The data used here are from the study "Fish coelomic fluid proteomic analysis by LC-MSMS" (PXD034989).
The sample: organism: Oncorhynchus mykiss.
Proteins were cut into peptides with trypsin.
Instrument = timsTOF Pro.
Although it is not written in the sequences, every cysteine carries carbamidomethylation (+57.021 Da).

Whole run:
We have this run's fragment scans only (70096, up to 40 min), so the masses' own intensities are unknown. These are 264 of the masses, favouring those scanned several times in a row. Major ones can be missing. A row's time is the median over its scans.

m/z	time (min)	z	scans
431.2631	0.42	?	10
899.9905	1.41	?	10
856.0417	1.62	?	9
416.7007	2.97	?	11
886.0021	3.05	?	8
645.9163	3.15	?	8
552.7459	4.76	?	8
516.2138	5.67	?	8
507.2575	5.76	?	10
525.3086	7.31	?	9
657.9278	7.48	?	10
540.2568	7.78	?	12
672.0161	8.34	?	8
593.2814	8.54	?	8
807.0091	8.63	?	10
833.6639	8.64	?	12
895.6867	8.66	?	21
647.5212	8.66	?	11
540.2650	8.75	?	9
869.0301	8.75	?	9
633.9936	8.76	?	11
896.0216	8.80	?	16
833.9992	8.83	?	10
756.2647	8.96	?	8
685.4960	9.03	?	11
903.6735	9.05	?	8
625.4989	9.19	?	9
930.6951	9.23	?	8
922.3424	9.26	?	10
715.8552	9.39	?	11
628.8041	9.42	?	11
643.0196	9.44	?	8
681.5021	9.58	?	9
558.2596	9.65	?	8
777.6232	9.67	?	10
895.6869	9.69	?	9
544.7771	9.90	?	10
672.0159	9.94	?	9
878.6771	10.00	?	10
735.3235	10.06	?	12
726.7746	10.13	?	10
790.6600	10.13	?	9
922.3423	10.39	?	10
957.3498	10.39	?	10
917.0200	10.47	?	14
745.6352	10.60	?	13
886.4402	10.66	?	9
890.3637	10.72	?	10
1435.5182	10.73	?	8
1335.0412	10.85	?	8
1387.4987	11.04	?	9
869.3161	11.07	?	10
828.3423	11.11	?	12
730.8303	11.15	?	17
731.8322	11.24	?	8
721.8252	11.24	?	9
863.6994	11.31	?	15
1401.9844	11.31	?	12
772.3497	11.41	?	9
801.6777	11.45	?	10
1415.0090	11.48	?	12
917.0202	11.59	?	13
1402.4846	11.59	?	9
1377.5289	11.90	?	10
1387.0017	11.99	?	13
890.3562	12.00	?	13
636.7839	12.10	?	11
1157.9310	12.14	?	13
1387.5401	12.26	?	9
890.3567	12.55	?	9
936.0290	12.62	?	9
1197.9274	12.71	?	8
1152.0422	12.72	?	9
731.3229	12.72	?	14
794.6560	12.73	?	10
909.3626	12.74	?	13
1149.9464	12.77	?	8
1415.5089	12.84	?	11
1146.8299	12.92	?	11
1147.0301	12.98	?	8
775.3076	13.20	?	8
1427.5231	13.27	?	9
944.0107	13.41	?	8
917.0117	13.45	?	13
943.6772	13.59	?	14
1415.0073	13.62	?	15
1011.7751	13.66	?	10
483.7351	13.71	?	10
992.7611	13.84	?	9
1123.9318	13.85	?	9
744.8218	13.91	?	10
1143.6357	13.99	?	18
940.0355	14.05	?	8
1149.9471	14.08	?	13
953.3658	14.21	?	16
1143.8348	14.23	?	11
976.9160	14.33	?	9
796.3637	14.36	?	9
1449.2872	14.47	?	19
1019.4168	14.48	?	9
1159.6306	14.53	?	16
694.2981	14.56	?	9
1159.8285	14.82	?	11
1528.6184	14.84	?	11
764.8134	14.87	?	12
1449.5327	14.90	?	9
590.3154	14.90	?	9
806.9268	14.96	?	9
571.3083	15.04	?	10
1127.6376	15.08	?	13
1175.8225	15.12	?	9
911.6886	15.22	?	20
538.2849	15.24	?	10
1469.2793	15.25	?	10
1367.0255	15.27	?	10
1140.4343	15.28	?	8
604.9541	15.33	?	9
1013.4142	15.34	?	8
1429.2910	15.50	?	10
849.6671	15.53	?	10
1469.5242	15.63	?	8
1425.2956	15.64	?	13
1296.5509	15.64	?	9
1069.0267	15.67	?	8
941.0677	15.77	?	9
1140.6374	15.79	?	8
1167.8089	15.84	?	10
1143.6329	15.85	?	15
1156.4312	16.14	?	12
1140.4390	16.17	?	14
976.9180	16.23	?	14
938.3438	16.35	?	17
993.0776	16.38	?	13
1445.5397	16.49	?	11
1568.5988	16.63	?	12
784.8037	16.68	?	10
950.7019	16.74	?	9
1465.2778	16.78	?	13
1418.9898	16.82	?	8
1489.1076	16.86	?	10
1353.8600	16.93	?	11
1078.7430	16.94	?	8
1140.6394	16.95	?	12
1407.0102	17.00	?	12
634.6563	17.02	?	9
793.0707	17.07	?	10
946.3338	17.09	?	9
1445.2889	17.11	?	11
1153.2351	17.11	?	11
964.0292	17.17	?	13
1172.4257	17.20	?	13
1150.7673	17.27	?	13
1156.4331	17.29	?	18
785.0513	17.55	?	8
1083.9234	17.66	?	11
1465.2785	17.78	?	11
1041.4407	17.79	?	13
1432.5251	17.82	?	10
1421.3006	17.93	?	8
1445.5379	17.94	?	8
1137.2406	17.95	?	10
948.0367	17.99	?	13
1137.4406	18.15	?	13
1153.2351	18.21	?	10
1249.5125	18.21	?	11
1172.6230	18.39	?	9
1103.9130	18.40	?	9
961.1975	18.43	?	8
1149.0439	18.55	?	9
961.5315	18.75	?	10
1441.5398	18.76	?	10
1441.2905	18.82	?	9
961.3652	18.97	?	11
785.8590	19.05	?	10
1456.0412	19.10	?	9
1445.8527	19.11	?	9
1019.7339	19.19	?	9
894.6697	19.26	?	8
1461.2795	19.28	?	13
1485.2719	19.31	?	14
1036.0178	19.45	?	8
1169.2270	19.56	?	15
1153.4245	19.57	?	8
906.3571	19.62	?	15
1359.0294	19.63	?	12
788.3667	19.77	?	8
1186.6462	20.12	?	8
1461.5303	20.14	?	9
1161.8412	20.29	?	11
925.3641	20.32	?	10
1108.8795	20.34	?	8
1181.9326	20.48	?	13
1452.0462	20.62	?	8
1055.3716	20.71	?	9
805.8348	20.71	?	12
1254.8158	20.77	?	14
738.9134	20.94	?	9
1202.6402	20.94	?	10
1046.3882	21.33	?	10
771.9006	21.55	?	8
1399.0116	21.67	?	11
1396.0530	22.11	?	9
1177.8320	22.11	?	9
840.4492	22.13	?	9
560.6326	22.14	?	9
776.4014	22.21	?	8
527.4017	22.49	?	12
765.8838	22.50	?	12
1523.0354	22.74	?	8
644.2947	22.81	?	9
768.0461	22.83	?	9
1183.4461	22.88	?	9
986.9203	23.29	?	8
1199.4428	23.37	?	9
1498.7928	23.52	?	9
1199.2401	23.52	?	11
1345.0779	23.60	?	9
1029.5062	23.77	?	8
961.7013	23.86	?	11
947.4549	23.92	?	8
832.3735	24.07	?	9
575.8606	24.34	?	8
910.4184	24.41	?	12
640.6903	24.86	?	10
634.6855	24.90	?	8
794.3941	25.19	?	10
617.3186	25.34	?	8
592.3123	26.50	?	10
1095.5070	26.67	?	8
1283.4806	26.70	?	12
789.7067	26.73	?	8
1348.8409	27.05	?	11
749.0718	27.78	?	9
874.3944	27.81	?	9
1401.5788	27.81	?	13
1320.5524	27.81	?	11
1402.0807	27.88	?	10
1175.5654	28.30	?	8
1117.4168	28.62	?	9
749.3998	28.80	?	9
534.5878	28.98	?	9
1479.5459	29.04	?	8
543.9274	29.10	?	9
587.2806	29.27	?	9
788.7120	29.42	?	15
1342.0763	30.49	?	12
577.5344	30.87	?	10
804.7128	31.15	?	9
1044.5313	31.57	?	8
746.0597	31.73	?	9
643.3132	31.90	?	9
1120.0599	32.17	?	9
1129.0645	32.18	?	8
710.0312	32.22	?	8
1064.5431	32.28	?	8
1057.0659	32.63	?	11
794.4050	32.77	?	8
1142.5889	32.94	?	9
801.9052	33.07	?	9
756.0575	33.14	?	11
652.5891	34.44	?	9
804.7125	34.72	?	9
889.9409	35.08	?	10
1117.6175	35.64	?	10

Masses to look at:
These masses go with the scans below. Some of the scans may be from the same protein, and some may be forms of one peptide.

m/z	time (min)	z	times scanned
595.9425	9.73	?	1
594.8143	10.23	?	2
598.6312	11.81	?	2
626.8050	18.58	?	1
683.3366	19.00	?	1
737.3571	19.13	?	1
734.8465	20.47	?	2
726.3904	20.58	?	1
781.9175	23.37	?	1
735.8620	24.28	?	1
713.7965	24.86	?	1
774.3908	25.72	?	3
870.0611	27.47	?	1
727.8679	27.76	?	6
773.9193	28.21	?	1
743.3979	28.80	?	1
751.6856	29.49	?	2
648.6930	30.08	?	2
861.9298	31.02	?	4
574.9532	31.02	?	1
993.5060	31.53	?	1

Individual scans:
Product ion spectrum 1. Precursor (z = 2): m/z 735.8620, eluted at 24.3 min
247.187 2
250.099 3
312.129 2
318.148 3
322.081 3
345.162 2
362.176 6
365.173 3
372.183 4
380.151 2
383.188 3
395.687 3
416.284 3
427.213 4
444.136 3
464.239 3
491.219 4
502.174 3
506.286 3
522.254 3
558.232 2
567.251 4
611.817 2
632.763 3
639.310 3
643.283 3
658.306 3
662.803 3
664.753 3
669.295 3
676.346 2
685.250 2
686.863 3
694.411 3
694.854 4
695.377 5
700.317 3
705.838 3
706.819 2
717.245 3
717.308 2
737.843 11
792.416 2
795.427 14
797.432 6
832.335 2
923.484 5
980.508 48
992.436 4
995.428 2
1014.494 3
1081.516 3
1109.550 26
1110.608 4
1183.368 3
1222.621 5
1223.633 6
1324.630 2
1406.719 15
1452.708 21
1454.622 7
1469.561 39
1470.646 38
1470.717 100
Assignment: M[Oxidation]TIEGQTYDGIVK
Assignment confidence: 99%
Close rivals: none
From: Inter-alpha-trypsin inhibitor heavy chain H3-like (LOC110494030, A0A8C7VP41, Oncorhynchus mykiss)
Assigned peaks:
- 1470.72: p
- 980.51: y9
- 1109.55: y10
- 795.43: y7
- 1223.63: y11 isotope
- 362.18: b3
- 923.48: y8
- 1222.62: y11
- 491.22: b4
- 416.28: y4
- 611.82: y11 2+

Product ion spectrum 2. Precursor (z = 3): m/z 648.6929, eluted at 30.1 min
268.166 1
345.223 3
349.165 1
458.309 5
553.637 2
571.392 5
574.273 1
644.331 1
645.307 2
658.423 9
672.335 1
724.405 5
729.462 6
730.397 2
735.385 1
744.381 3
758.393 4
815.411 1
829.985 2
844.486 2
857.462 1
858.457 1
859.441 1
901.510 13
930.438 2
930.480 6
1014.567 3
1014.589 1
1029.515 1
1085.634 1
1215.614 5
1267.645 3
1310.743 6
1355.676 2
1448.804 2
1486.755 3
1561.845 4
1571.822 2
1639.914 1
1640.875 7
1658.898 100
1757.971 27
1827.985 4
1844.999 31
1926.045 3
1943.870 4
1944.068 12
Assignment: VSVPNHPQALGDASLIVAR
Assignment confidence: 99%
Close rivals: none
From: Versican core protein (vcanb, A0A8K9X144, Oncorhynchus mykiss)
Assigned peaks:
- 1658.90: y16
- 1845.00: y18
- 1757.97: y17
- 901.51: y9
- 1944.07: p
- 658.42: y6
- 1640.88: y16-H2O
- 1310.74: y13
- 729.46: y7
- 930.48: b9
- 458.31: y4
- 1215.61: b12
- 571.39: y5
- 724.41: y14 2+
- 1827.99: y18-NH3
- 1561.85: y15
- 1486.76: b15
- 345.22: y3
- 1355.68: b14-H2O
- 553.64: y16 3+
- 645.31: internal PNHPQA
- 844.49: y8
- 574.27: internal PNHPQ
- 1014.59: y10
- 349.17: internal PNH
- 268.17: b3-H2O
- 1085.63: y11
- 859.44: b8

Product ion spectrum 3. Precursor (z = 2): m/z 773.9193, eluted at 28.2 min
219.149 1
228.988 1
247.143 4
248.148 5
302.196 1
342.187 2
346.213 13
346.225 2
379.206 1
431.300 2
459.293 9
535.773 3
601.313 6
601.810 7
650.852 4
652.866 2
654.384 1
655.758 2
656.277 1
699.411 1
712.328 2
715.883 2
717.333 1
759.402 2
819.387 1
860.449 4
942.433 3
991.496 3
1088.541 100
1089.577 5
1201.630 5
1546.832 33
Assignment: VFVIPMTTSTSHVK
Assignment confidence: 90%
Close rivals: none
From: Pentraxin family member (P79899, Oncorhynchus mykiss)
Assigned peaks:
- 1088.54: y10
- 1546.83: p
- 346.21: b3
- 459.29: b4
- 601.81: y11 2+ isotope
- 601.31: y11 2+
- 1201.63: y11
- 247.14: b2
- 860.45: y8
- 650.85: y12 2+
- 535.77: y10-H2O 2+
- 991.50: y9
- 431.30: a4
- 759.40: y7
- 342.19: internal IPM
- 715.88: y13-NH3 2+
- 219.15: a2

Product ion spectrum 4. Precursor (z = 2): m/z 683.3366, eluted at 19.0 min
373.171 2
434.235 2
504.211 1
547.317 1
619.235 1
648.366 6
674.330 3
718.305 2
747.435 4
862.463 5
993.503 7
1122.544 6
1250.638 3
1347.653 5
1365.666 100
Assignment: DKEMDVTIASTR
Assignment confidence: 99%
Close rivals: none
From: Inter-alpha-trypsin inhibitor heavy chain H3-like (LOC110494030, A0A8C7VP41, Oncorhynchus mykiss)
Assigned peaks:
- 1365.67: p
- 993.50: y9
- 1122.54: y10
- 648.37: y6
- 862.46: y8
- 747.44: y7
- 1250.64: y11
- 674.33: p-H2O 2+
- 434.24: y4
- 718.31: b6
- 373.17: b3
- 619.24: b5
- 547.32: y5
- 504.21: b4

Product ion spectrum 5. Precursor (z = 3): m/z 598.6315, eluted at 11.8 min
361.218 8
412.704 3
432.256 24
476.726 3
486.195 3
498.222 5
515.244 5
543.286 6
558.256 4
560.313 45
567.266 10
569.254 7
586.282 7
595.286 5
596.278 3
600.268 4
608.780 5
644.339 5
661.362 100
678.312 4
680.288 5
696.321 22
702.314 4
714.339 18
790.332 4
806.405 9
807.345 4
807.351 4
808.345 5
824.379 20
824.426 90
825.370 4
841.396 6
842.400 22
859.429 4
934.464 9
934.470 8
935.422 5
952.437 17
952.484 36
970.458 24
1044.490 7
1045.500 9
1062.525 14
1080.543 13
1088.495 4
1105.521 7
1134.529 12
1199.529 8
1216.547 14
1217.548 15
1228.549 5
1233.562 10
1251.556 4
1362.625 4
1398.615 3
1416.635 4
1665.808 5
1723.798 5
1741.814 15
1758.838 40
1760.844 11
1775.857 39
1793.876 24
Assignment: QKEEAQQQYTQAVSR
Assignment confidence: 99%
Close rivals: none
From: Inter-alpha-trypsin inhibitor heavy chain H3-like (LOC110494030, A0A8C7VP41, Oncorhynchus mykiss)
Assigned peaks:
- 661.36: y6
- 824.43: y7
- 560.31: y5
- 952.48: y8
- 432.26: y4
- 1793.88: p
- 970.46: b8
- 842.40: b7
- 714.34: b6
- 1217.55: b10-NH3
- 1216.55: b10-H2O
- 1062.53: y9-H2O
- 1080.54: y9
- 567.27: b9 2+
- 361.22: y3
- 934.47: y8-H2O
- 586.28: b5
- 569.25: b5-NH3
- 543.29: y5-NH3
- 608.78: b10-H2O 2+
- 498.22: b4-NH3
- 644.34: y6-NH3
- 1665.81: y14
- 515.24: b4
- 1416.64: b12-NH3
- 825.37: b7-NH3
- 1362.63: b11
- 558.26: b9-H2O 2+
- 476.73: b8-H2O 2+

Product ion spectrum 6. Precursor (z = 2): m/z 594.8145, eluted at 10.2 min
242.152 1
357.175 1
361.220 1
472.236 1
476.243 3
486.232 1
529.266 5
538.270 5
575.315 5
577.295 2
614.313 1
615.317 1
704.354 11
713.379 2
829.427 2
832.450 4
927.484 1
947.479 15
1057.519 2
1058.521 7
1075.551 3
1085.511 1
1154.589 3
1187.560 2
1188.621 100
Assignment: IQDKEVDVSR
Assignment confidence: 99%
Close rivals: none
From: Inter-alpha-trypsin inhibitor heavy chain H3-like (LOC110494030, A0A8C7VP41, Oncorhynchus mykiss)
Assigned peaks:
- 1188.62: p
- 947.48: y8
- 704.35: y6
- 1058.52: y9-NH3
- 529.27: y9-H2O 2+
- 538.27: y9 2+
- 575.32: y5
- 832.45: y7
- 476.24: y4
- 1075.55: y9
- 713.38: b6
- 1057.52: y9-H2O
- 927.48: b8
- 472.24: internal DKEV
- 242.15: b2
- 357.18: b3
- 361.22: y3
- 614.31: b5

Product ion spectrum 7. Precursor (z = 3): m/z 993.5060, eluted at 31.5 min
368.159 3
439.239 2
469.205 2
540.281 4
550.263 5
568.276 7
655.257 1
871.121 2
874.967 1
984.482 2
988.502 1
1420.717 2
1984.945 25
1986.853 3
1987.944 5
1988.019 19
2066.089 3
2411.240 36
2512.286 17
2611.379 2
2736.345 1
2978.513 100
Assignment: YGFVTPFTSMVVTKPQGEDSQVAHKPK
Assignment confidence: 60%
Close rivals: none
From: Inter-alpha-trypsin inhibitor heavy chain H3-like (LOC110494030, A0A8C7VP41, Oncorhynchus mykiss), if the peptide is right
Assigned peaks:
- 2978.51: p
- 2411.24: y22
- 2512.29: y23
- 568.28: b5
- 550.26: b5-H2O
- 540.28: a5
- 368.16: b3
- 1420.72: y13
- 871.12: y24 3+
- 874.97: y16 2+

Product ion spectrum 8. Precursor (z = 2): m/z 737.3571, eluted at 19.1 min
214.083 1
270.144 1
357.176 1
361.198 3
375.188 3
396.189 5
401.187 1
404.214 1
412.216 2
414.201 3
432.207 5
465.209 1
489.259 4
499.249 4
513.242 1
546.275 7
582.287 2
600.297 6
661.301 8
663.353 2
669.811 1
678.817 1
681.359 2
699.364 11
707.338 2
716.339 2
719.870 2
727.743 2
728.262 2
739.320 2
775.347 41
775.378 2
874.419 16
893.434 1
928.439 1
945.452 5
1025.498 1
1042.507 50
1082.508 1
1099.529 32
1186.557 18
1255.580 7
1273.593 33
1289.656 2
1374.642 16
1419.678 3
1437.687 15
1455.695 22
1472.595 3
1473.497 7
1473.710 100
Assignment: VTSSGPAVNDGQWR
Assignment confidence: 99%
Close rivals: none
From: Growth arrest-specific protein 6 (LOC110495368, A0A8K9X7E8, Oncorhynchus mykiss)
Assigned peaks:
- 1473.71: p
- 1042.51: y9
- 775.35: y6
- 1273.59: y12
- 1099.53: y10
- 1186.56: y11
- 874.42: y7
- 1374.64: y13
- 699.36: b8
- 661.30: y5
- 546.28: y4
- 1255.58: y12-H2O
- 600.30: b7
- 945.45: y8
- 432.21: b5
- 489.26: y3
- 375.19: b4
- 361.20: y2
- 414.20: b5-H2O
- 582.29: b7-H2O
- 681.36: b8-H2O
- 928.44: b10
- 404.21: a5
- 270.14: b3-H2O
- 678.82: y13-H2O 2+
- 357.18: b4-H2O
- 513.24: y9-NH3 2+
- 1082.51: y10-NH3

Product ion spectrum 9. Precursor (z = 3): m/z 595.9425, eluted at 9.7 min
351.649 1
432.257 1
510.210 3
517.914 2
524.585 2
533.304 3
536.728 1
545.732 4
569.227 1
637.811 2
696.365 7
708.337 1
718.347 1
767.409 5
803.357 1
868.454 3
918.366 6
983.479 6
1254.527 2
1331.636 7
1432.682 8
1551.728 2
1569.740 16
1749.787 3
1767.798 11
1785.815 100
Assignment: SEHTGGPHDTAYTGTVR
Assignment confidence: 99%
Close rivals: none
From: Versican core protein (vcanb, A0A8K9X144, Oncorhynchus mykiss)
Assigned peaks:
- 1785.82: p
- 1569.74: y15
- 1432.68: y14
- 696.37: y6
- 1331.64: y13
- 918.37: b9
- 983.48: y9
- 767.41: y7
- 545.73: b11 2+
- 510.21: b10 2+
- 533.30: y5
- 868.45: y8
- 1551.73: y15-H2O
- 637.81: y12 2+
- 432.26: y4
- 536.73: b11-H2O 2+
- 708.34: y14-NH3 2+
- 569.23: b6

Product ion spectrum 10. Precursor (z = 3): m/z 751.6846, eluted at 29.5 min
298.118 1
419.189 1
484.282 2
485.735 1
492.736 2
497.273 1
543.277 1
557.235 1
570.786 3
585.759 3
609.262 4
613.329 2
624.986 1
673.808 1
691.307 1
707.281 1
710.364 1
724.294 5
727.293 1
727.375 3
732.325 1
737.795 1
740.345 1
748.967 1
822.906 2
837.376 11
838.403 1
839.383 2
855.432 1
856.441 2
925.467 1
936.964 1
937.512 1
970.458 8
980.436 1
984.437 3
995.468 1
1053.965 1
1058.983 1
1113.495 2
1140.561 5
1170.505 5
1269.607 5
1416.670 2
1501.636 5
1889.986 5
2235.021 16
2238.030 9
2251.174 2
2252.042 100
Assignment: HENEVDLFEGIDQNESIHK
Assignment confidence: 99%
Close rivals: none
From: Prostaglandin E synthase 3 (GSONMT00076298001, A0A060WHY1, Oncorhynchus mykiss)
Assigned peaks:
- 837.38: b7
- 970.46: y8
- 1269.61: y11
- 724.29: b6
- 1140.56: y10
- 1170.51: b10
- 609.26: b5
- 585.76: b10 2+
- 984.44: b8
- 570.79: y10 2+
- 727.38: y6
- 613.33: y5
- 822.91: y14 2+
- 1416.67: y12
- 1113.50: b9
- 484.28: y4
- 838.40: y7-NH3
- 419.19: b7 2+
- 691.31: b12-NH3 2+
- 485.74: y8 2+
- 855.43: y7
- 1053.97: b18 2+
- 936.96: y16 2+

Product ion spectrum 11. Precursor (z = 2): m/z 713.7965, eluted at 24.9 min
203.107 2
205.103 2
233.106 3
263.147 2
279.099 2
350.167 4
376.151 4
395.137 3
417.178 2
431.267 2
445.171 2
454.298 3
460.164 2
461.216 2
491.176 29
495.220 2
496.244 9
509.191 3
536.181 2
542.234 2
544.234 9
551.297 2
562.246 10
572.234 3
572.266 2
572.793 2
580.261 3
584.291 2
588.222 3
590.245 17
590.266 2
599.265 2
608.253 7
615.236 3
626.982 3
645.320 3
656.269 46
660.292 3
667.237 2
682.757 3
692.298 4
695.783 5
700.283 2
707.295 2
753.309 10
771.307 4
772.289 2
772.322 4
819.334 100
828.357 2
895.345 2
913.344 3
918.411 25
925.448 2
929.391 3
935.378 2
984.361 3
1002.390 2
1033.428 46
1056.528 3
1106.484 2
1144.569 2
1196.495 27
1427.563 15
Assignment: ETYDVYCYADK
Assignment confidence: 99%
Close rivals: none
From: Versican core protein (vcanb, A0A8K9X144, Oncorhynchus mykiss)
Assigned peaks:
- 819.33: y6
- 656.27: y5
- 1033.43: y8
- 491.18: b4-H2O
- 1196.50: y9
- 918.41: y7
- 590.25: b5-H2O
- 753.31: b6-H2O
- 496.24: y4
- 608.25: b5
- 771.31: b6
- 376.15: b3-H2O
- 395.14: internal CYA
- 580.26: a5
- 913.34: b7-H2O
- 509.19: b4
- 279.10: internal YD
- 203.11: a2

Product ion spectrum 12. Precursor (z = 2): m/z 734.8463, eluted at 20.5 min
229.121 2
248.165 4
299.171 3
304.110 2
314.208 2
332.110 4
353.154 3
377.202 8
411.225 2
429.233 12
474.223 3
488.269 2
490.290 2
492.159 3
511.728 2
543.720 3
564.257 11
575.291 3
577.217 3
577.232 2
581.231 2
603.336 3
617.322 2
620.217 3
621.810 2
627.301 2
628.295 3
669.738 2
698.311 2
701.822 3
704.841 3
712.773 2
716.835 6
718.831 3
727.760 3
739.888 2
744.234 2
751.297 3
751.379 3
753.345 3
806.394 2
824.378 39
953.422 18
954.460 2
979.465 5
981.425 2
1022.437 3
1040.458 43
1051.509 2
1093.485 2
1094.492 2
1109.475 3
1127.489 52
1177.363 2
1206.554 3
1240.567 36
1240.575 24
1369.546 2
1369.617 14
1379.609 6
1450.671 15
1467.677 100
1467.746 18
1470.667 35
Assignment: VELSSESSCLETK
Assignment confidence: 99%
Close rivals: none
From: Uncharacterized protein (LOC110532569, A0A8C7RNX1, Oncorhynchus mykiss)
Assigned peaks:
- 1127.49: y10
- 1040.46: y9
- 824.38: y7
- 1240.58: y11
- 953.42: y8
- 1369.62: y12
- 429.23: b4
- 564.26: y10 2+
- 377.20: y3
- 248.17: y2
- 1022.44: y9-H2O
- 1109.48: y10-H2O
- 229.12: b2
- 511.73: y9-H2O 2+
- 314.21: a3
- 411.23: b4-H2O
- 490.29: y4
- 627.30: b6-H2O

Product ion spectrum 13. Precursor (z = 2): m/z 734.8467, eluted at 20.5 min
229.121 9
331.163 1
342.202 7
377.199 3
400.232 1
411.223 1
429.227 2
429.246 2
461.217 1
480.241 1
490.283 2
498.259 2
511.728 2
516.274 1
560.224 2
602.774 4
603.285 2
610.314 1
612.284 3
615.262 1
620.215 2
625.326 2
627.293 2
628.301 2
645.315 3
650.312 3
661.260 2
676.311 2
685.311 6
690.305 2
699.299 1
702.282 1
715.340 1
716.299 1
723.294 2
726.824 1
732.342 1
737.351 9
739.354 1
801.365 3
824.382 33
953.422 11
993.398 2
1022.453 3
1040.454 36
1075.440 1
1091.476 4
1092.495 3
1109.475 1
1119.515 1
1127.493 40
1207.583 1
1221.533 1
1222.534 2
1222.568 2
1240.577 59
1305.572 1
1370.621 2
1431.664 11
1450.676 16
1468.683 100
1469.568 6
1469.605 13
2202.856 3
Same precursor as scan 12 and at about the same time. Recurring here: scan 12's b4, y3, y4, y7, y8, y9, y10 and y11.
Assignment: VELSSESSCLETK
Assignment confidence: 99%
Close rivals: none
From: Uncharacterized protein (LOC110532569, A0A8C7RNX1, Oncorhynchus mykiss)
Assigned peaks:
- 1468.68: p
- 1240.58: y11
- 1127.49: y10
- 1040.45: y9
- 824.38: y7
- 953.42: y8
- 737.35: y6
- 229.12: b2
- 342.20: b3
- 685.31: y12 2+
- 1022.45: y9-H2O
- 801.37: b8-H2O
- 612.28: y11-NH3 2+
- 1092.50: b10
- 650.31: y5
- 645.32: b6
- 377.20: y3
- 490.28: y4
- 676.31: y12-H2O 2+
- 429.23: b4
- 498.26: b5-H2O
- 511.73: y9-H2O 2+
- 1222.57: y11-H2O
- 627.29: b6-H2O
- 732.34: b7
- 1221.53: b11
- 411.22: b4-H2O
- 516.27: b5
- 1109.48: y10-H2O

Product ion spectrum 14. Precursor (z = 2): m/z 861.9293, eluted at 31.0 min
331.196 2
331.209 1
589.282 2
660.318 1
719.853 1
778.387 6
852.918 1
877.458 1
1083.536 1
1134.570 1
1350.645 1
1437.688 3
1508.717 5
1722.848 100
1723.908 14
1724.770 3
Assignment: TLASSEAWVHFYPSK
Assignment confidence: 99%
Close rivals: none
From: Inter-alpha-trypsin inhibitor heavy chain H3-like (LOC110494030, A0A8C7VP41, Oncorhynchus mykiss)
Assigned peaks:
- 1722.85: p
- 778.39: y6
- 1508.72: y13
- 1437.69: y12
- 331.20: y3
- 589.28: b6
- 660.32: b7
- 1350.65: y11
- 852.92: p-H2O 2+
- 1134.57: y9
- 877.46: y7

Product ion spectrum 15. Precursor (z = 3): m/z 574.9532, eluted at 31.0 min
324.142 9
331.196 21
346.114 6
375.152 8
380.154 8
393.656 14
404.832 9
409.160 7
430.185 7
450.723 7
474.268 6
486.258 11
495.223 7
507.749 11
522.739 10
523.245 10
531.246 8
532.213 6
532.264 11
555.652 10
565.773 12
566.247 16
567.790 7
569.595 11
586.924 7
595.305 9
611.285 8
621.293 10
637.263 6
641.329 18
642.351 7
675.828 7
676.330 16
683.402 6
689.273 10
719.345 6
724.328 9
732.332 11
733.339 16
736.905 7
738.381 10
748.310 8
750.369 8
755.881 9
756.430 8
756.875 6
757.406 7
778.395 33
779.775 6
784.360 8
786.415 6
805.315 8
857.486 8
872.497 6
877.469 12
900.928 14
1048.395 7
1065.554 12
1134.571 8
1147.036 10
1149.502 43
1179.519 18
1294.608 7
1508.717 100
The same neutral mass as scan 14, in a different charge state and at about the same time. Recurring here: scan 14's y3, y6, y7, y9 and y13.
Assignment: TLASSEAWVHFYPSK
Assignment confidence: 99%
Close rivals: none
From: Inter-alpha-trypsin inhibitor heavy chain H3-like (LOC110494030, A0A8C7VP41, Oncorhynchus mykiss)
Assigned peaks:
- 1508.72: y13
- 778.40: y6
- 331.20: y3
- 641.33: y5
- 877.47: y7
- 532.26: y8 2+
- 375.15: internal ASSE
- 1134.57: y9
- 567.79: y9 2+
- 675.83: y11 2+
- 495.22: internal FYPS
- 719.35: y12 2+

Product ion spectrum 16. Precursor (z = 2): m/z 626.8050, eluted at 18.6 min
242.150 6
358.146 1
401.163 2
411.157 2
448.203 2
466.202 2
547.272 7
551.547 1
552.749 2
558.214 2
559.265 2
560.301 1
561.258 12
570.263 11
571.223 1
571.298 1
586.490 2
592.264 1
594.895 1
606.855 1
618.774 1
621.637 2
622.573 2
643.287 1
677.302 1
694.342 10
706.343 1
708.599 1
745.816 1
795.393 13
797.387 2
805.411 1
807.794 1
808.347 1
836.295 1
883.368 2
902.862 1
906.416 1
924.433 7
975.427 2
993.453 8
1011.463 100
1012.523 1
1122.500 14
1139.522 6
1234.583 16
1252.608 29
Assignment: IQSETFVEDGK
Assignment confidence: 99%
Close rivals: none
From: Type-4 ice-structuring protein LS-12-like (GSONMT00052000001, A0A060WZY4, Oncorhynchus mykiss)
Assigned peaks:
- 1011.46: y9
- 1252.61: p
- 1122.50: y10-NH3
- 795.39: y7
- 561.26: y10-H2O 2+
- 570.26: y10 2+
- 694.34: y6
- 993.45: y9-H2O
- 924.43: y8
- 547.27: y5
- 1139.52: y10
- 242.15: b2
- 559.27: b5
- 448.20: y4
- 906.42: y8-H2O
- 805.41: b7
- 706.34: b6

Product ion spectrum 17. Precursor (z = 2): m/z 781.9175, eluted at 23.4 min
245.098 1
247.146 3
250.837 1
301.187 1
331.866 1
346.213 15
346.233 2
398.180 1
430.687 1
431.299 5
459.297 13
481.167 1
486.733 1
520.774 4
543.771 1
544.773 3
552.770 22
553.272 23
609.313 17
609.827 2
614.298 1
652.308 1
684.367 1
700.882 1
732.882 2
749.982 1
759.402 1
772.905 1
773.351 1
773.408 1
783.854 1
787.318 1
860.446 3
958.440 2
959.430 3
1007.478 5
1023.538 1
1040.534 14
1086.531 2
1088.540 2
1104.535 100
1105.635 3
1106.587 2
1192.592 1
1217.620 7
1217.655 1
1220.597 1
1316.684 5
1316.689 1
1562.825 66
Against scan 3, this peptide measures about 16.00 Da heavier. Shared peaks include scan 3's b2, b3, b4, y7 and y8. Shifted by that mass, divided by the ion's charge: scan 3's y9 to 1007.48, y10 to 1104.54, y11 to 1217.62, y11 2+ to 609.31.
Assignment: VFVIPM[Oxidation]TTSTSHVK
Assignment confidence: 90%
Close rivals: none
From: Pentraxin family member (P79899, Oncorhynchus mykiss)
Assigned peaks:
- 1104.54: y10
- 1562.83: p
- 553.27: y10 2+ isotope
- 552.77: y10 2+
- 609.31: y11 2+
- 346.21: b3
- 1040.53: y10-CH4SO
- 459.30: b4
- 1217.62: y11
- 1007.48: y9
- 431.30: a4
- 520.77: y10-CH4SO 2+
- 860.45: y8
- 247.15: b2
- 1086.53: y10-H2O
- 759.40: y7
- 1316.69: y12
- 245.10: internal PM[Oxidation]
- 543.77: y10-H2O 2+
- 773.41: p-NH3 2+
- 772.91: p-H2O 2+

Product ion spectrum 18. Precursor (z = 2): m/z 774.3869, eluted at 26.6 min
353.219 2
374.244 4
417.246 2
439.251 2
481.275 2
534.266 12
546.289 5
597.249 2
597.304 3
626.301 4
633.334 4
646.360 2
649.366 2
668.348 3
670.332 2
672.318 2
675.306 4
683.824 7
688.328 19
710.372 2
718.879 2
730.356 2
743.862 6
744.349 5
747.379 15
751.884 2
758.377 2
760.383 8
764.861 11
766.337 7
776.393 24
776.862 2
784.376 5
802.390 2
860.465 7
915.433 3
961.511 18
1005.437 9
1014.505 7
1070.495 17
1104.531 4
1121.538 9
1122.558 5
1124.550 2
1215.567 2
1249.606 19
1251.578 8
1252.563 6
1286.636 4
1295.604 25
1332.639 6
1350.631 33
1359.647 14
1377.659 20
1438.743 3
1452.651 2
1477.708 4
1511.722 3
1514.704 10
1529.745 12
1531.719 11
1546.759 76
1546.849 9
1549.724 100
Assignment: GLQQCTLNVCLNK
Assignment confidence: 99%
Close rivals: none
From: Versican core protein (vcanb, A0A8K9X144, Oncorhynchus mykiss)
Assigned peaks:
- 1377.66: y11
- 1249.61: y10
- 961.51: y8
- 747.38: y6
- 1359.65: y11-H2O
- 534.27: y4
- 1121.54: y9
- 860.47: y7
- 1014.51: b9
- 784.38: b7-NH3
- 633.33: y5
- 374.24: y3
- 1104.53: y9-NH3
- 915.43: b8
- 730.36: y6-NH3

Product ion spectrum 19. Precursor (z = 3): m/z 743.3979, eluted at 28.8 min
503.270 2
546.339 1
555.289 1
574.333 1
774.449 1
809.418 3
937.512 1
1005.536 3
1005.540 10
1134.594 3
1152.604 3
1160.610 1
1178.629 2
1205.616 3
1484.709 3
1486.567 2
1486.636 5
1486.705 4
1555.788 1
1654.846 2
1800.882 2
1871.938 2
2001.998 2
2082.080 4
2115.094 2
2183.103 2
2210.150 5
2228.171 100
Assignment: LTYLQWLSFANNRLFDVK
Assignment confidence: 90%
Close rivals: none
From: Leucine-rich repeat-containing protein 23 (lrrc23, A0A6P6MNT5, Carassius auratus)
Assigned peaks:
- 2228.17: p
- 1005.54: b8
- 2082.08: b17
- 1205.62: b10-H2O
- 1134.59: b9-H2O
- 1152.60: b9
- 2115.09: y17
- 503.27: y8 2+

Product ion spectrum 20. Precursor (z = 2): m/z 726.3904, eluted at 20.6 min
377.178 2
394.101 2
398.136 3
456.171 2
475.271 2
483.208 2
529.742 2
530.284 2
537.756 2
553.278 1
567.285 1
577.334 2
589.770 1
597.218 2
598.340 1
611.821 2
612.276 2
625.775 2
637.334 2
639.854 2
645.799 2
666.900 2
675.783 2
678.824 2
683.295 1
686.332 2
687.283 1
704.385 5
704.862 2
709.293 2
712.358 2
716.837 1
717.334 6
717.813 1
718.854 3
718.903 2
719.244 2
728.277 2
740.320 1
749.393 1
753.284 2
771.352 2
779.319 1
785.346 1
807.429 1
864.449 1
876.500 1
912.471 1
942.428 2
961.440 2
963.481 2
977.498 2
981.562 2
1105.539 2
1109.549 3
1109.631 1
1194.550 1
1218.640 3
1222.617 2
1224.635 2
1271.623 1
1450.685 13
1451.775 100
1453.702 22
Assignment: TKIEEFQTQISK
Assignment confidence: 90%
Close rivals: none
From: Proteasome activator complex subunit 1 (PSME1, C1BGH6, Oncorhynchus mykiss)
Assigned peaks:
- 1451.78: p
- 704.39: y6
- 1109.55: y9
- 1218.64: b10
- 1105.54: b9
- 611.82: y10 2+
- 1222.62: y10
- 963.48: y8-NH3
- 977.50: b8
- 553.28: b9 2+

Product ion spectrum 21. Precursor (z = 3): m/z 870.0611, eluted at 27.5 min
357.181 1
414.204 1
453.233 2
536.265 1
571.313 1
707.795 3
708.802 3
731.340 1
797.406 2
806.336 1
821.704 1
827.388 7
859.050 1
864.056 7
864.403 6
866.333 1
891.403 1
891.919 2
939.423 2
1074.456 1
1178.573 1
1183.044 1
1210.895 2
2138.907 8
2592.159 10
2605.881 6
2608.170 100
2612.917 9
Assignment: QDLITCVHNIPDQCSPSPCNPR
Assignment confidence: 90%
Close rivals: none
From: Growth arrest-specific protein 6 (LOC110495368, A0A8K9X7E8, Oncorhynchus mykiss)
Assigned peaks:
- 2608.17: p
- 2138.91: y18
- 864.06: p-H2O 3+
- 827.39: y7
- 864.40: p-NH3 3+
- 707.80: y12 2+
- 453.23: b4-NH3
- 939.42: y16 2+
- 357.18: b3
- 891.40: b15 2+
- 1183.04: y20 2+
- 571.31: b5
- 1074.46: y9
- 731.34: b6

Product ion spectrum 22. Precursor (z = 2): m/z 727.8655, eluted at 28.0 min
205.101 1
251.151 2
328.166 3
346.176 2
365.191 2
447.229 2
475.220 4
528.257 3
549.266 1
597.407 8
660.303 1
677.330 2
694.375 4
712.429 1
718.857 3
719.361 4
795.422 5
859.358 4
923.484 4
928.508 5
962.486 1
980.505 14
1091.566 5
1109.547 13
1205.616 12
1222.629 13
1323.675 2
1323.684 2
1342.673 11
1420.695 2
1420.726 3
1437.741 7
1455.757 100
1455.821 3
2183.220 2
Compared with scan 1, the neutral mass is about 15.99 Da lighter. Recurring here: that scan's y7, y8, y9, y10 and y11. Shifted by that mass: that scan's b3 to 346.18, b4 to 475.22.
Assignment: MTIEGQTYDGIVK
Assignment confidence: 99%
Close rivals: none
From: Inter-alpha-trypsin inhibitor heavy chain H3-like (LOC110494030, A0A8C7VP41, Oncorhynchus mykiss)
Assigned peaks:
- 980.51: y9
- 1109.55: y10
- 1222.63: y11
- 1205.62: y11-NH3
- 795.42: y7
- 719.36: p-H2O 2+ isotope
- 694.38: y6
- 923.48: y8
- 475.22: b4
- 718.86: p-H2O 2+
- 328.17: b3-H2O
- 1323.68: y12
- 447.23: a4
- 346.18: b3
- 962.49: y9-H2O
- 660.30: b6
- 205.10: a2

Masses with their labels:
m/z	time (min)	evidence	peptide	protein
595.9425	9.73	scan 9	SEHTGGPHDTAYTGTVR	vcanb
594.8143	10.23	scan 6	IQDKEVDVSR	Inter-alpha-trypsin inhibitor heavy chain H3-like (A0A8C7VP41)
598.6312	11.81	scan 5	QKEEAQQQYTQAVSR	Inter-alpha-trypsin inhibitor heavy chain H3-like (A0A8C7VP41)
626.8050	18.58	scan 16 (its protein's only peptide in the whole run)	IQSETFVEDGK	Type-4 ice-structuring protein LS-12-like (A0A060WZY4) (rests on one peptide)
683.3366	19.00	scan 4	DKEMDVTIASTR	Inter-alpha-trypsin inhibitor heavy chain H3-like (A0A8C7VP41)
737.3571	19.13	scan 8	VTSSGPAVNDGQWR	Growth arrest-specific protein 6 (A0A8K9X7E8)
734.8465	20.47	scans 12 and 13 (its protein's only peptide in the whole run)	VELSSESSCLETK	Uncharacterized protein (A0A8C7RNX1) (rests on one peptide)
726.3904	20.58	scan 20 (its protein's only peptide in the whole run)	TKIEEFQTQISK	PSME1 (rests on one peptide)
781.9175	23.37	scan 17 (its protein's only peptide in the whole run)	VFVIPM[Oxidation]TTSTSHVK	Pentraxin family member (P79899) (rests on one peptide)
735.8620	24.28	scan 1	M[Oxidation]TIEGQTYDGIVK	Inter-alpha-trypsin inhibitor heavy chain H3-like (A0A8C7VP41)
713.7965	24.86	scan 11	ETYDVYCYADK	vcanb
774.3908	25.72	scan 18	GLQQCTLNVCLNK	vcanb
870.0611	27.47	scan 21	QDLITCVHNIPDQCSPSPCNPR	Growth arrest-specific protein 6 (A0A8K9X7E8)
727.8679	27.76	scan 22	MTIEGQTYDGIVK	Inter-alpha-trypsin inhibitor heavy chain H3-like (A0A8C7VP41)
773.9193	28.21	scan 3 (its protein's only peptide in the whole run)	VFVIPMTTSTSHVK	Pentraxin family member (P79899) (rests on one peptide)
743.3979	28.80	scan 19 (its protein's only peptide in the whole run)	LTYLQWLSFANNRLFDVK	lrrc23 (rests on one peptide)
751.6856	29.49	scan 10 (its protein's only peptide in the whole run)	HENEVDLFEGIDQNESIHK	Prostaglandin E synthase 3 (A0A060WHY1) (rests on one peptide)
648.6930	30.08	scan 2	VSVPNHPQALGDASLIVAR	vcanb
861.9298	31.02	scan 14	TLASSEAWVHFYPSK	Inter-alpha-trypsin inhibitor heavy chain H3-like (A0A8C7VP41)
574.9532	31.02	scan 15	TLASSEAWVHFYPSK	Inter-alpha-trypsin inhibitor heavy chain H3-like (A0A8C7VP41)
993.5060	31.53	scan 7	YGFVTPFTSMVVTKPQGEDSQVAHKPK (uncertain)	Inter-alpha-trypsin inhibitor heavy chain H3-like (A0A8C7VP41), if the peptide is right

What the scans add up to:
- Scans 1, 4, 5, 6, 14, 15 and 22: 5 peptides of Inter-alpha-trypsin inhibitor heavy chain H3-like (LOC110494030, A0A8C7VP41, Oncorhynchus mykiss). These scans cover residues 81-108, 202-216, 804-815 and 865-874 of its 911 residues. Scan 7 may belong here too.
- Scans 2, 9, 11 and 18: 4 peptides of Versican core protein (vcanb, A0A8K9X144, Oncorhynchus mykiss). These scans cover residues 113-131, 249-259, 423-439 and 1237-1249 of its 1567 residues.
- Scans 8 and 21: 2 peptides of Growth arrest-specific protein 6 (LOC110495368, A0A8K9X7E8, Oncorhynchus mykiss). These scans cover residues 99-120 and 357-370 of its 649 residues.